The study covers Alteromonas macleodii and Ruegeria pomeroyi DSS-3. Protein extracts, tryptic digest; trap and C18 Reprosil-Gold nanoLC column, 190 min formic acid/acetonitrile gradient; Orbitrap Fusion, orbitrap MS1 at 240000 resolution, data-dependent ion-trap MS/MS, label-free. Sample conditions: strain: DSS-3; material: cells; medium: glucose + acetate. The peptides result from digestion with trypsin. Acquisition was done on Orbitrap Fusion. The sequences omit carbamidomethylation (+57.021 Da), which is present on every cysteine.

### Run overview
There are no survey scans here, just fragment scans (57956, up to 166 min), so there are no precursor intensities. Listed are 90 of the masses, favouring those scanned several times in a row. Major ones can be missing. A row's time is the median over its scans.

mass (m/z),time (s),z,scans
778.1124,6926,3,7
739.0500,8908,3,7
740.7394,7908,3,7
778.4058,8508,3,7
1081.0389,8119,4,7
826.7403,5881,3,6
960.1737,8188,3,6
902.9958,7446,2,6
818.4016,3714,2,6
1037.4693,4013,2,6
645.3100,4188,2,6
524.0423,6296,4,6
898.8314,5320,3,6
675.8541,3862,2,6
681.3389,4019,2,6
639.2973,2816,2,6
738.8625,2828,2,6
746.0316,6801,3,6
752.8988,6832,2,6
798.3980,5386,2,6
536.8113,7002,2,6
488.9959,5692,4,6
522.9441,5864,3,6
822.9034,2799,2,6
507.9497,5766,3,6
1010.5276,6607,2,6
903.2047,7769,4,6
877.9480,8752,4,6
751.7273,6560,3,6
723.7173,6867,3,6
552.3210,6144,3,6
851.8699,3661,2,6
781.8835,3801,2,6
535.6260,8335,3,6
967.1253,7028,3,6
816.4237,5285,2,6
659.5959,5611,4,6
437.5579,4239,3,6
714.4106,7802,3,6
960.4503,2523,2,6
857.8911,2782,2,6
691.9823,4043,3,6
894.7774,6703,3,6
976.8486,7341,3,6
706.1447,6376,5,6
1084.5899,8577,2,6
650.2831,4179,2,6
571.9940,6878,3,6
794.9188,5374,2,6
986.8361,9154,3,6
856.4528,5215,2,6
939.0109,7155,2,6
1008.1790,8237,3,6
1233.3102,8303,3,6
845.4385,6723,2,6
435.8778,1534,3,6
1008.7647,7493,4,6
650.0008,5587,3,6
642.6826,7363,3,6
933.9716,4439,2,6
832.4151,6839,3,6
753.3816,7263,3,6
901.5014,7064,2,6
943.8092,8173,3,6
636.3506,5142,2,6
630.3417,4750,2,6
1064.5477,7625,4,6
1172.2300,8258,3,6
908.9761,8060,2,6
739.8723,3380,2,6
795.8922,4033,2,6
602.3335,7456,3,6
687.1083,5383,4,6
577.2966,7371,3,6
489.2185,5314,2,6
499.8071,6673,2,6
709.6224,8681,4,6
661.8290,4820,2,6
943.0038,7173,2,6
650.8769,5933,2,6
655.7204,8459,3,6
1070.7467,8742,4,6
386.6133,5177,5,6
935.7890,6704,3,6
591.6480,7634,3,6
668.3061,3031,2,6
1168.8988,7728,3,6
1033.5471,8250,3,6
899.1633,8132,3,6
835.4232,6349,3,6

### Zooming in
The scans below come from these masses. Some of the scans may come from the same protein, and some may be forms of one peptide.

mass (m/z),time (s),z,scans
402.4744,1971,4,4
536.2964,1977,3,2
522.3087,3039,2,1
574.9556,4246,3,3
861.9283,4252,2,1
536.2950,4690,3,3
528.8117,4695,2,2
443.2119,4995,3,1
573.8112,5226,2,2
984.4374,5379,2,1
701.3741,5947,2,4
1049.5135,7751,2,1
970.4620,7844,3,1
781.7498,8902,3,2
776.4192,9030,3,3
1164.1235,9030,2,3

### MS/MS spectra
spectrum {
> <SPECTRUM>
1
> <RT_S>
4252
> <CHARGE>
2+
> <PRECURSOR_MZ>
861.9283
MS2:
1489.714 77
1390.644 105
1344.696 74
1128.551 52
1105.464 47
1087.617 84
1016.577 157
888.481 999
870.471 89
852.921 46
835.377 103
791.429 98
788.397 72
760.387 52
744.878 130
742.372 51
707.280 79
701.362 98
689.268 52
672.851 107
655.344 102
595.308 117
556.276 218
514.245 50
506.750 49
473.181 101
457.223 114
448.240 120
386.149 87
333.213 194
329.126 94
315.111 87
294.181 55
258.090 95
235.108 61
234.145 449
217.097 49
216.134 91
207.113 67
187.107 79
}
Ranked matches: {"FSSGPCAKPPVFDVSK": 0.99}
From: phosphoserine transaminase (SPO3354, Q5LN58)
Annotated peaks: 187.107 is internal VS, 207.113 is a2, 216.134 is y2-H2O, 217.097 is b2-H2O, 234.145 is y2, 235.108 is b2, 258.090 is internal PC, 294.181 is internal PPV, 315.111 is internal GPC, 329.126 is internal PCA, 333.213 is y3, 386.149 is internal GPCA, 448.240 is y4, 457.223 is internal PCAK, 556.276 is internal PPVFD, 595.308 is y5, 655.344 is internal PPVFDV, 672.851 is y12++, 689.268 is b7-H2O, 701.362 is y13++, 707.280 is b7, 744.878 is y14++, 788.397 is y15++, 791.429 is y7, 835.377 is b8, 852.921 is p-H2O++, 870.471 is y8-H2O, 888.481 is y8, 1016.577 is y9, 1087.617 is y10, 1128.551 is b11, 1344.696 is y12, 1390.644 is b13, 1489.714 is b14

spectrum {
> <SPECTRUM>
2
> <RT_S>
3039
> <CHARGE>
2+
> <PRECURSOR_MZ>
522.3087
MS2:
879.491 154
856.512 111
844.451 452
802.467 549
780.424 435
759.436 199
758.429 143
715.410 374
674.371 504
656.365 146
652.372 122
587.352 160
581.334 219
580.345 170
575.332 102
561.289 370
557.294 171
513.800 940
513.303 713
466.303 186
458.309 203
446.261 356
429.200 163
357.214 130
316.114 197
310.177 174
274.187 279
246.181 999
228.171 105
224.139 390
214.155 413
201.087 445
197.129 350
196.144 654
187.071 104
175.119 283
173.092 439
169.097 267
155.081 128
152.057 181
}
Ranked matches: {"QLKLDAEVK": 0.99}
From: phosphoserine transaminase (SPO3354, Q5LN58)
Annotated peaks: 173.092 is internal AE-CO, 187.071 is internal DA, 201.087 is internal AE, 214.155 is a2, 224.139 is b2-H2O, 228.171 is y2-H2O, 246.181 is y2, 316.114 is internal DAE, 357.214 is y3-H2O, 429.200 is internal LDAE, 446.261 is y4, 466.303 is b4-NH3, 513.303 is p-H2O++, 513.800 is p-NH3++, 561.289 is y5, 580.345 is b5-H2O, 581.334 is b5-NH3, 652.372 is b6-NH3, 656.365 is y6-H2O, 674.371 is y6, 780.424 is b7-H2O, 802.467 is y7, 879.491 is b8-H2O

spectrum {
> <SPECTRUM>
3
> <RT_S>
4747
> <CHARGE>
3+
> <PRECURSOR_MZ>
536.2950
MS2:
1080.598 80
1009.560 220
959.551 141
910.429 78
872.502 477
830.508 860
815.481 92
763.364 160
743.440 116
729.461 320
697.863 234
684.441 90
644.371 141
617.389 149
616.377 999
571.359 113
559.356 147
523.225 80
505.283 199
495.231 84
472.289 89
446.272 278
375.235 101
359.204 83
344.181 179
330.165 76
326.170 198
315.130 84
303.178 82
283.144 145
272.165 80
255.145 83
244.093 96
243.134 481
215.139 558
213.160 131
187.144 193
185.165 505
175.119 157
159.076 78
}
Ranked matches: {"VLGGEAAHGMIVLSPR": 0.99}
From: phosphoserine transaminase (SPO3354, Q5LN58)
Annotated peaks: 175.119 is y1, 185.165 is a2, 213.160 is b2, 244.093 is internal GGE, 255.145 is y2-NH3, 315.130 is internal GGEA, 359.204 is y3, 472.289 is y4, 505.283 is y9++, 571.359 is y5, 684.441 is y6, 697.863 is y14++, 815.481 is y7, 872.502 is y8, 1009.560 is y9, 1080.598 is y10
Likely co-fragmented peptide: LETLGLAVTR/2 at m/z 536.82, with 243.134 is b2, 344.181 is b3, 375.235 is y3, 446.272 is y4, 559.356 is y5, 616.377 is y6, 729.461 is y7, 830.508 is y8, 959.551 is y9

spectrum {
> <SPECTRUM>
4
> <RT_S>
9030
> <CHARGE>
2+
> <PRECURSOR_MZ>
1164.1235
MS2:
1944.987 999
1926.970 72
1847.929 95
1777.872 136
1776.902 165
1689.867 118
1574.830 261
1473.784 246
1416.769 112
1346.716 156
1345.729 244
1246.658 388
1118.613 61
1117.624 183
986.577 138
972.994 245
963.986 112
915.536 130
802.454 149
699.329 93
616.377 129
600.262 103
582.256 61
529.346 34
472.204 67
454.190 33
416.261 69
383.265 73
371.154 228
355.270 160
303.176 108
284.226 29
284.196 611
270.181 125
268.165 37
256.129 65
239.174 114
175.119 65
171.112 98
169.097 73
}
Ranked matches: {"IGIVPASDTGAVEMALWSLLGAR": 0.99}
From: phosphoserine transaminase (SPO3354, Q5LN58)
Annotated peaks: 169.097 is internal PA, 171.112 is b2, 175.119 is y1, 256.129 is internal PAS, 268.165 is internal VPA, 270.181 is internal GIV, 284.196 is b3, 303.176 is y3, 355.270 is a4, 371.154 is internal PASD, 383.265 is b4, 416.261 is y4, 472.204 is internal PASDT, 529.346 is y5, 616.377 is y6, 802.454 is y7, 915.536 is y8, 963.986 is y19-H2O++, 972.994 is y19++, 986.577 is y9, 1117.624 is y10, 1246.658 is y11, 1345.729 is y12, 1416.769 is y13, 1473.784 is y14, 1574.830 is y15, 1689.867 is y16, 1776.902 is y17, 1847.929 is y18, 1926.970 is y19-H2O, 1944.987 is y19

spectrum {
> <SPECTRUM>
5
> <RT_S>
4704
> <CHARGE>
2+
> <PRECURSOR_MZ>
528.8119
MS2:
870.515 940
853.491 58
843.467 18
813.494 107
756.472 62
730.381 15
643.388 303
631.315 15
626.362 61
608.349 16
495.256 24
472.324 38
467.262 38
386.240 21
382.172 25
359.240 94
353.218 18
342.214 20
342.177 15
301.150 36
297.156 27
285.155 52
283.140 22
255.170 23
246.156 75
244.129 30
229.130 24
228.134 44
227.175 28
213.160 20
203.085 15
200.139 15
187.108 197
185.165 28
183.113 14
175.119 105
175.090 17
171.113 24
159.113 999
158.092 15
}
Ranked matches: {"SVGGLNGLIAR": 0.99}
From: phosphoserine transaminase (SPO3354, Q5LN58)
Annotated peaks: 158.092 is y1-NH3, 159.113 is a2, 171.113 is internal GL, 175.119 is y1, 187.108 is b2, 200.139 is internal LN-CO, 227.175 is internal LI, 228.134 is internal LN, 229.130 is y2-NH3, 244.129 is b3, 246.156 is y2, 283.140 is b4-H2O, 285.155 is internal GLN, 301.150 is b4, 342.177 is internal GGLN, 342.214 is y3-NH3, 359.240 is y3, 472.324 is y4, 626.362 is y6-NH3, 643.388 is y6, 756.472 is y7, 813.494 is y8, 853.491 is y9-NH3, 870.515 is y9

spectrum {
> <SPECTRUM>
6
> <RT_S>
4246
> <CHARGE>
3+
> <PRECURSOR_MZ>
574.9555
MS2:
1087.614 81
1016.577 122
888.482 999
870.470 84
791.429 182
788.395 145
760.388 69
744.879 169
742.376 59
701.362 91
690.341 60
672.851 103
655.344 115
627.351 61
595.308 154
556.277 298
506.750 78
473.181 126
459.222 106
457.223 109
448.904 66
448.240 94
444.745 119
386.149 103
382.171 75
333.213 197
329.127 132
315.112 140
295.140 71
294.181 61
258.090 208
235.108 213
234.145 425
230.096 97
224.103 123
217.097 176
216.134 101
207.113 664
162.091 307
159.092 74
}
The same neutral mass as scan 1, at another charge and at about the same time. Shared peaks include that scan's y7, y8, y9, y10, y12++, y13++, y14++ and y15++.
Ranked matches: {"FSSGPCAKPPVFDVSK": 0.99}
From: phosphoserine transaminase (SPO3354, Q5LN58)
Annotated peaks: 207.113 is a2, 216.134 is y2-H2O, 217.097 is b2-H2O, 230.096 is internal PC-CO, 234.145 is y2, 235.108 is b2, 258.090 is internal PC, 294.181 is internal PPV, 315.112 is internal GPC, 329.127 is internal PCA, 333.213 is y3, 386.149 is internal GPCA, 444.745 is y8++, 448.240 is y4, 457.223 is internal PCAK, 459.222 is internal PVFD, 556.277 is internal PPVFD, 595.308 is y5, 655.344 is internal PPVFDV, 672.851 is y12++, 701.362 is y13++, 744.879 is y14++, 788.395 is y15++, 791.429 is y7, 870.470 is y8-H2O, 888.482 is y8, 1016.577 is y9, 1087.614 is y10

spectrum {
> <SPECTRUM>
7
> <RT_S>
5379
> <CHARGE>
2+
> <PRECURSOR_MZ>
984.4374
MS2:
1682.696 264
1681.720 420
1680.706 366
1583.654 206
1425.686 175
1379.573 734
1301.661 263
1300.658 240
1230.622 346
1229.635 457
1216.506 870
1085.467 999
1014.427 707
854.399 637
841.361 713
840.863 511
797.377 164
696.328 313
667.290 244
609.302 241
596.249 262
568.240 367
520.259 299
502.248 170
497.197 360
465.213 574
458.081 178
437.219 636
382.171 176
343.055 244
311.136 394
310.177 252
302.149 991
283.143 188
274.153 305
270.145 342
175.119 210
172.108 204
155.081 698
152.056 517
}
Ranked matches: {"SSLPGFYMACGTSGNQYK": 0.99}
From: Oxidoreductase, FAD-binding protein (SPO0567, Q5LVX8)
Annotated peaks: 270.145 is b3-H2O, 302.149 is internal PGF, 310.177 is y2, 465.213 is internal PGFY, 596.249 is internal PGFYM, 609.302 is y5, 667.290 is internal PGFYMA, 696.328 is y6, 797.377 is y7, 840.863 is y15++, 841.361 is y15++ 13C, 854.399 is y8, 1014.427 is y9, 1085.467 is y10, 1216.506 is y11, 1379.573 is y12, 1583.654 is y14, 1680.706 is y15, 1681.720 is y15 13C

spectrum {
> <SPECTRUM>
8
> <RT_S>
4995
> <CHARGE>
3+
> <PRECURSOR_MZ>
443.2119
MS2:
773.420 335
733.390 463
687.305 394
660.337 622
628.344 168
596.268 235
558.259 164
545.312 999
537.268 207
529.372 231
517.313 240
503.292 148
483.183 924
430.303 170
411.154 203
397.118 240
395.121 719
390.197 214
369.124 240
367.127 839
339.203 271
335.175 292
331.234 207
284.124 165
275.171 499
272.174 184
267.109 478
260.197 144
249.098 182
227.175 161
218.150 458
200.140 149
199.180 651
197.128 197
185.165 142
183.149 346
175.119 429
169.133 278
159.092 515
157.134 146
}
Ranked matches: none found

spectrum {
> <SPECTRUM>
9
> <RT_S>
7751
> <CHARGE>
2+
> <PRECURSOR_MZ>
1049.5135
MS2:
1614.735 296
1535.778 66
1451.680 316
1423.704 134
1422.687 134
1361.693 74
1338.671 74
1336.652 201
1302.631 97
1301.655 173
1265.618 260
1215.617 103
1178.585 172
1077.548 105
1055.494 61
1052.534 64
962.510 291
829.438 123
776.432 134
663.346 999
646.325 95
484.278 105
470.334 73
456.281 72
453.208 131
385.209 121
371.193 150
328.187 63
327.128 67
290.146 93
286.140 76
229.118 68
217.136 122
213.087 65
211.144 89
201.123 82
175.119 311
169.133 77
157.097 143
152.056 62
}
Ranked matches: {"GVVDLYDASTDWIPIYDR": 0.99}
From: Oxidoreductase, FAD-binding protein (SPO0567, Q5LVX8)
Annotated peaks: 157.097 is b2, 175.119 is y1, 201.123 is internal DL-CO, 211.144 is internal IP, 229.118 is internal DL, 290.146 is y2, 328.187 is internal VDL, 371.193 is b4, 453.208 is y3, 456.281 is a5, 484.278 is b5, 646.325 is y5-NH3, 663.346 is y5, 776.432 is y6, 962.510 is y7, 1178.585 is y9, 1265.618 is y10, 1336.652 is y11, 1451.680 is y12, 1614.735 is y13

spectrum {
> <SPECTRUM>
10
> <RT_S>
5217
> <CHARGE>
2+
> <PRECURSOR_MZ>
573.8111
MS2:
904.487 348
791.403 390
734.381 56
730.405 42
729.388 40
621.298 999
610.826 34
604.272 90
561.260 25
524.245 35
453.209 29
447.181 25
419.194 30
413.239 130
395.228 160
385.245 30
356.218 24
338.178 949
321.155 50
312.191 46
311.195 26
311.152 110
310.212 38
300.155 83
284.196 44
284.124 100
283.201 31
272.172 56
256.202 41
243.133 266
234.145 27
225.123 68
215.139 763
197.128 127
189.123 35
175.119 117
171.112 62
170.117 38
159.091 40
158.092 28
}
Ranked matches: {"EILGIPADYR": 0.99}
From: phosphoserine transaminase (SPO3354, Q5LN58)
Annotated peaks: 158.092 is y1-NH3, 171.112 is internal LG, 175.119 is y1, 215.139 is a2, 225.123 is b2-H2O, 243.133 is b2, 284.124 is internal PAD, 284.196 is internal ILG, 311.152 is y5++, 321.155 is y2-NH3, 338.178 is y2, 356.218 is b3, 385.245 is a4, 395.228 is b4-H2O, 413.239 is b4, 453.209 is y3, 524.245 is y4, 604.272 is y5-NH3, 621.298 is y5, 734.381 is y6, 791.403 is y7, 904.487 is y8

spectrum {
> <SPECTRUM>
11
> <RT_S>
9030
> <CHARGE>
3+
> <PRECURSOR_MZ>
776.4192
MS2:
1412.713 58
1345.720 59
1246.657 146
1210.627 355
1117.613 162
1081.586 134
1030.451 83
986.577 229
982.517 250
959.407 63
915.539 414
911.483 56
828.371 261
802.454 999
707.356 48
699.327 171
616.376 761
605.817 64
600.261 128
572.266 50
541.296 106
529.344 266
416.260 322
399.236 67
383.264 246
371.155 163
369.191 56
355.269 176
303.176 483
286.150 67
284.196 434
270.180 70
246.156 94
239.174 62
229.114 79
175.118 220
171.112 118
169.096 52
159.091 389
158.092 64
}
The same neutral mass as scan 4, at another charge and at about the same time. Shared peaks include that scan's y5, y6, y7, y8, y9, y10, y11 and y12.
Ranked matches: {"IGIVPASDTGAVEMALWSLLGAR": 0.99}
From: phosphoserine transaminase (SPO3354, Q5LN58)
Annotated peaks: 158.092 is y1-NH3, 159.091 is immonium W, 169.096 is internal PA, 171.112 is b2, 175.118 is y1, 246.156 is y2, 270.180 is internal GIV, 284.196 is b3, 286.150 is y3-NH3, 303.176 is y3, 355.269 is a4, 371.155 is internal PASD, 383.264 is b4, 399.236 is y4-NH3, 416.260 is y4, 529.344 is y5, 616.376 is y6, 802.454 is y7, 911.483 is b10, 915.539 is y8, 982.517 is b11, 986.577 is y9, 1081.586 is b12, 1117.613 is y10, 1210.627 is b13, 1246.657 is y11, 1345.720 is y12, 1412.713 is b15

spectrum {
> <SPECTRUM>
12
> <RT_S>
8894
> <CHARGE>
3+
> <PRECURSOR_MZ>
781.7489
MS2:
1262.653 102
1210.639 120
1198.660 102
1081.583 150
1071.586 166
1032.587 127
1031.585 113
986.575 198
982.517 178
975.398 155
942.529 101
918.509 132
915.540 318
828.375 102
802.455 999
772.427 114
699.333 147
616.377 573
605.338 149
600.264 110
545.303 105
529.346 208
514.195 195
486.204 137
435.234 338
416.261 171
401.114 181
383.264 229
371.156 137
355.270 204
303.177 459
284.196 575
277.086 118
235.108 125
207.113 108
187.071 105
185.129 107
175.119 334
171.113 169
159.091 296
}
Relative to scan 11, this peptide measures about 15.99 Da heavier. Shared peaks include scan 11's y1, y3, y4, y5, y6, y7, y8 and y9. Shifted by that mass: that scan's y11 to 1262.653.
Ranked matches: {"IGIVPASDTGAVEM(ox)ALWSLLGAR": 0.99}
From: phosphoserine transaminase (SPO3354, Q5LN58)
Annotated peaks: 159.091 is immonium W, 171.113 is b2, 175.119 is y1, 185.129 is internal AL, 277.086 is internal EM(ox), 284.196 is b3, 303.177 is y3, 355.270 is a4, 371.156 is internal PASD, 383.264 is b4, 416.261 is y4, 529.346 is y5, 616.377 is y6, 802.455 is y7, 915.540 is y8, 982.517 is b11, 986.575 is y9, 1081.583 is b12, 1198.660 is y11-CH4SO, 1210.639 is b13, 1262.653 is y11

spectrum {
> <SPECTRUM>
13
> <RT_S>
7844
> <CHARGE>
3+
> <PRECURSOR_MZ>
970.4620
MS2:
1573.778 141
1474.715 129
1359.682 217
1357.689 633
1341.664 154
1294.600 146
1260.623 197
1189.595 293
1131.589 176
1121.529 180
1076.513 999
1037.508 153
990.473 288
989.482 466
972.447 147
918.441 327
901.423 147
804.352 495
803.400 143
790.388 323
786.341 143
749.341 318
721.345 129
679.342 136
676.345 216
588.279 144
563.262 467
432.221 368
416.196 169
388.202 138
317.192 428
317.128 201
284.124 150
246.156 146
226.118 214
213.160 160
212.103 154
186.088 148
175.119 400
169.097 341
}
Ranked matches: {"MGGAVFWPNGGYVTDPALSAQNLMDAAR": 0.99}
From: Oxidoreductase, FAD-binding protein (SPO0567, Q5LVX8)
Annotated peaks: 169.097 is internal PA, 175.119 is y1, 186.088 is internal GGA, 212.103 is internal PN, 246.156 is y2, 284.124 is internal DPA, 317.128 is b4, 317.192 is y3, 388.202 is a5, 416.196 is b5, 432.221 is y4, 563.262 is b6, 588.279 is internal PNGGYV, 676.345 is y6, 679.342 is y13++, 721.345 is a7, 749.341 is b7, 790.388 is y7, 901.423 is y8-NH3, 918.441 is y8, 972.447 is y9-NH3, 989.482 is y9, 1076.513 is y10, 1189.595 is y11, 1260.623 is y12, 1357.689 is y13, 1573.778 is y15

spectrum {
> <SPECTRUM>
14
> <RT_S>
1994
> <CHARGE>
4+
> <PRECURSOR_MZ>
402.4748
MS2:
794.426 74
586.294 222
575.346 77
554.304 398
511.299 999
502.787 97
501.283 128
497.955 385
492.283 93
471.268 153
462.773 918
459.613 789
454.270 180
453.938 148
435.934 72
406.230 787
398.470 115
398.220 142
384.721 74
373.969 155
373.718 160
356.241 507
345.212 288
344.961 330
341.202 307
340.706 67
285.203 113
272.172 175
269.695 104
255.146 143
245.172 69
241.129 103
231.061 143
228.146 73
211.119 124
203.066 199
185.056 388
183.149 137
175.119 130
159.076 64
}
Ranked matches: {"DDARKPLTRPANPR": 0.99}
From: phosphoserine transaminase (SPO3354, Q5LN58)
Annotated peaks: 175.119 is y1, 203.066 is a2, 228.146 is internal AR, 231.061 is b2, 255.146 is y2-NH3, 272.172 is y2, 285.203 is internal RK, 341.202 is y9+++, 344.961 is y12++++, 345.212 is y12++++ 13C, 356.241 is internal ARK, 373.718 is y13++++, 373.969 is y13++++ 13C, 398.220 is p-NH3++++, 398.470 is p-NH3++++ 13C, 406.230 is y7++, 435.934 is y11+++, 459.613 is y12+++, 462.773 is y8++, 471.268 is internal DARK, 497.955 is y13+++, 502.787 is y9-NH3++, 511.299 is y9++, 554.304 is y5, 575.346 is y10++, 586.294 is b5, 794.426 is y7-NH3

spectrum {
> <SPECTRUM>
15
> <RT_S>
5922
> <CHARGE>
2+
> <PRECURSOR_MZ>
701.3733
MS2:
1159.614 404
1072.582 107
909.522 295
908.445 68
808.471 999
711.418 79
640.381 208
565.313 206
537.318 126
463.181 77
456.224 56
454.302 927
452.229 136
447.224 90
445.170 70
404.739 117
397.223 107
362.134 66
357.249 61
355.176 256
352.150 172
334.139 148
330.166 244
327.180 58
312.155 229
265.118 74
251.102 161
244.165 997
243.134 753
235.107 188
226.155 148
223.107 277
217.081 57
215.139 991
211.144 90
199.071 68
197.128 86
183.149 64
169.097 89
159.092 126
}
Ranked matches: {"LESYTPAWPLPK": 0.99}
From: phosphoserine transaminase (SPO3354, Q5LN58)
Annotated peaks: 159.092 is immonium W, 169.097 is internal PA, 183.149 is internal PL-CO, 199.071 is internal ES-H2O, 211.144 is internal PL, 215.139 is a2, 217.081 is internal ES, 223.107 is internal SY-CO, 226.155 is y2-H2O, 243.134 is b2, 244.165 is y2, 251.102 is internal SY, 265.118 is internal YT, 312.155 is b3-H2O, 330.166 is b3, 334.139 is internal SYT-H2O, 352.150 is internal SYT, 355.176 is internal PAW, 357.249 is y3, 397.223 is internal WPL, 404.739 is y7++, 452.229 is internal PAWP, 454.302 is y4, 456.224 is internal TPAW, 565.313 is internal PAWPL, 640.381 is y5, 711.418 is y6, 808.471 is y7, 909.522 is y8, 1072.582 is y9, 1159.614 is y10

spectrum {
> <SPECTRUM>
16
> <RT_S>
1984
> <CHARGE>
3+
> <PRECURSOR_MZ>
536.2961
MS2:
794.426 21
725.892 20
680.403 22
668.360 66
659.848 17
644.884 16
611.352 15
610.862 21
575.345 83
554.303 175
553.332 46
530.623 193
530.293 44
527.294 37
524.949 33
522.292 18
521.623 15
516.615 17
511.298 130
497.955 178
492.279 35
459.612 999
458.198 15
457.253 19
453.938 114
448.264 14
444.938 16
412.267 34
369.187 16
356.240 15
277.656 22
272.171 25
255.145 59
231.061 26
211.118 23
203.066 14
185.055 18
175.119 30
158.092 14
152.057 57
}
Same neutral mass as scan 14, in a different charge state and at about the same time. The peaks in common include that scan's b2, y1, y2, y5, y9++, y10++, y12+++ and y13+++.
Ranked matches: {"DDARKPLTRPANPR": 0.99}
From: phosphoserine transaminase (SPO3354, Q5LN58)
Annotated peaks: 158.092 is y1-NH3, 175.119 is y1, 203.066 is a2, 231.061 is b2, 255.145 is y2-NH3, 272.171 is y2, 277.656 is y5++, 356.240 is internal ARK, 369.187 is y3-NH3, 457.253 is y4, 458.198 is b4, 459.612 is y12+++, 497.955 is y13+++, 511.298 is y9++, 527.294 is b9++, 530.293 is p-H2O+++, 530.623 is p-NH3+++, 554.303 is y5, 575.345 is y10++, 644.884 is y11-NH3++, 659.848 is b12-NH3++, 668.360 is b12++, 680.403 is y12-NH3++, 794.426 is y7-NH3

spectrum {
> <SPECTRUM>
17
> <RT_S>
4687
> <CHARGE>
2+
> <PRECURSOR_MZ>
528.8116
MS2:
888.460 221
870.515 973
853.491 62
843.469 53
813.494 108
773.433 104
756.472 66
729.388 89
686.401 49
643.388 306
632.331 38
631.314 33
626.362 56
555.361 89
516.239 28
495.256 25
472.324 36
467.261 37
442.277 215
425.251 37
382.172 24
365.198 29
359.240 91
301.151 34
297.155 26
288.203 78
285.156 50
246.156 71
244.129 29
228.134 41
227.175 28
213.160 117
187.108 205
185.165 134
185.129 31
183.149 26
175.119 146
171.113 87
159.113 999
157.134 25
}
The same precursor as scan 5 and at about the same time. The peaks in common include scan 5's y1, y2, y3, y4, y6, y7, y8 and y9.
Ranked matches: {"SVGGLNGLIAR": 0.99}
From: phosphoserine transaminase (SPO3354, Q5LN58)
Annotated peaks: 157.134 is internal IA-CO, 159.113 is a2, 175.119 is y1, 185.129 is internal IA, 187.108 is b2, 227.175 is internal LI, 228.134 is internal LN, 244.129 is b3, 246.156 is y2, 285.156 is internal GLN, 301.151 is b4, 359.240 is y3, 472.324 is y4, 626.362 is y6-NH3, 643.388 is y6, 756.472 is y7, 813.494 is y8, 853.491 is y9-NH3, 870.515 is y9
Likely co-fragmented peptide: AVDSMIPIGR/2 at m/z 529.79, with 171.113 is b2, 442.277 is y4, 555.361 is y5, 686.401 is y6, 773.433 is y7, 888.460 is y8

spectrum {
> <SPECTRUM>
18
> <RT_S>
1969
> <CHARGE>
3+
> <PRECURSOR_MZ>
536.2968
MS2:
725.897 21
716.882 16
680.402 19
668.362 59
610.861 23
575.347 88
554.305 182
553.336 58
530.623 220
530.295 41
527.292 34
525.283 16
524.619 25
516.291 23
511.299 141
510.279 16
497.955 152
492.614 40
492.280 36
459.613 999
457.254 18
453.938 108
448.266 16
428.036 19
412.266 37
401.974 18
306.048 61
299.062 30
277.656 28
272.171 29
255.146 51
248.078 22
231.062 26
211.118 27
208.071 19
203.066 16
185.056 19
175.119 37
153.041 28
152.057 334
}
The same neutral mass as scan 14, at another charge and at about the same time. The peaks in common include that scan's b2, y1, y2, y5, y9++, y10++, y12+++ and y13+++.
Ranked matches: {"DDARKPLTRPANPR": 0.99}
From: phosphoserine transaminase (SPO3354, Q5LN58)
Annotated peaks: 175.119 is y1, 203.066 is a2, 231.062 is b2, 255.146 is y2-NH3, 272.171 is y2, 277.656 is y5++, 457.254 is y4, 459.613 is y12+++, 497.955 is y13+++, 511.299 is y9++, 527.292 is b9++, 530.295 is p-H2O+++, 530.623 is p-NH3+++, 554.305 is y5, 575.347 is y10++, 668.362 is b12++, 680.402 is y12-NH3++, 716.882 is b13++

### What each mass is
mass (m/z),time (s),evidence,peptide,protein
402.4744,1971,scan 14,DDARKPLTRPANPR,phosphoserine transaminase (Q5LN58)
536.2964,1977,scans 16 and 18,DDARKPLTRPANPR,phosphoserine transaminase (Q5LN58)
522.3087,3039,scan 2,QLKLDAEVK,phosphoserine transaminase (Q5LN58)
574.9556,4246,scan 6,FSSGPCAKPPVFDVSK,phosphoserine transaminase (Q5LN58)
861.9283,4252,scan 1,FSSGPCAKPPVFDVSK,phosphoserine transaminase (Q5LN58)
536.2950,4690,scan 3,VLGGEAAHGMIVLSPR,phosphoserine transaminase (Q5LN58)
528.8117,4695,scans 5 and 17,SVGGLNGLIAR,phosphoserine transaminase (Q5LN58)
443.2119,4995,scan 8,no label,-
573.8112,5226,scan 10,EILGIPADYR,phosphoserine transaminase (Q5LN58)
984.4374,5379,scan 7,SSLPGFYMACGTSGNQYK,"Oxidoreductase, FAD-binding protein (Q5LVX8)"
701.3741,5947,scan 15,LESYTPAWPLPK,phosphoserine transaminase (Q5LN58)
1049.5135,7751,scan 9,GVVDLYDASTDWIPIYDR,"Oxidoreductase, FAD-binding protein (Q5LVX8)"
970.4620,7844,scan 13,MGGAVFWPNGGYVTDPALSAQNLMDAAR,"Oxidoreductase, FAD-binding protein (Q5LVX8)"
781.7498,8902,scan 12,IGIVPASDTGAVEM(ox)ALWSLLGAR,phosphoserine transaminase (Q5LN58)
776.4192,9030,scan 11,IGIVPASDTGAVEMALWSLLGAR,phosphoserine transaminase (Q5LN58)
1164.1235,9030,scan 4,IGIVPASDTGAVEMALWSLLGAR,phosphoserine transaminase (Q5LN58)

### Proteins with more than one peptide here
- Scans 1, 2, 3, 4, 5, 6, 10, 11, 12, 14, 15, 16, 17 and 18: 8 peptides of phosphoserine transaminase (SPO3354, Q5LN58). These scans cover residues 10-39, 67-99, 120-128, 202-217, 222-233 and 273-283 of its 393 residues.
- Scans 7, 9 and 13: 3 peptides of Oxidoreductase, FAD-binding protein (SPO0567, Q5LVX8). These scans cover residues 157-184 and 340-375 of its 434 residues.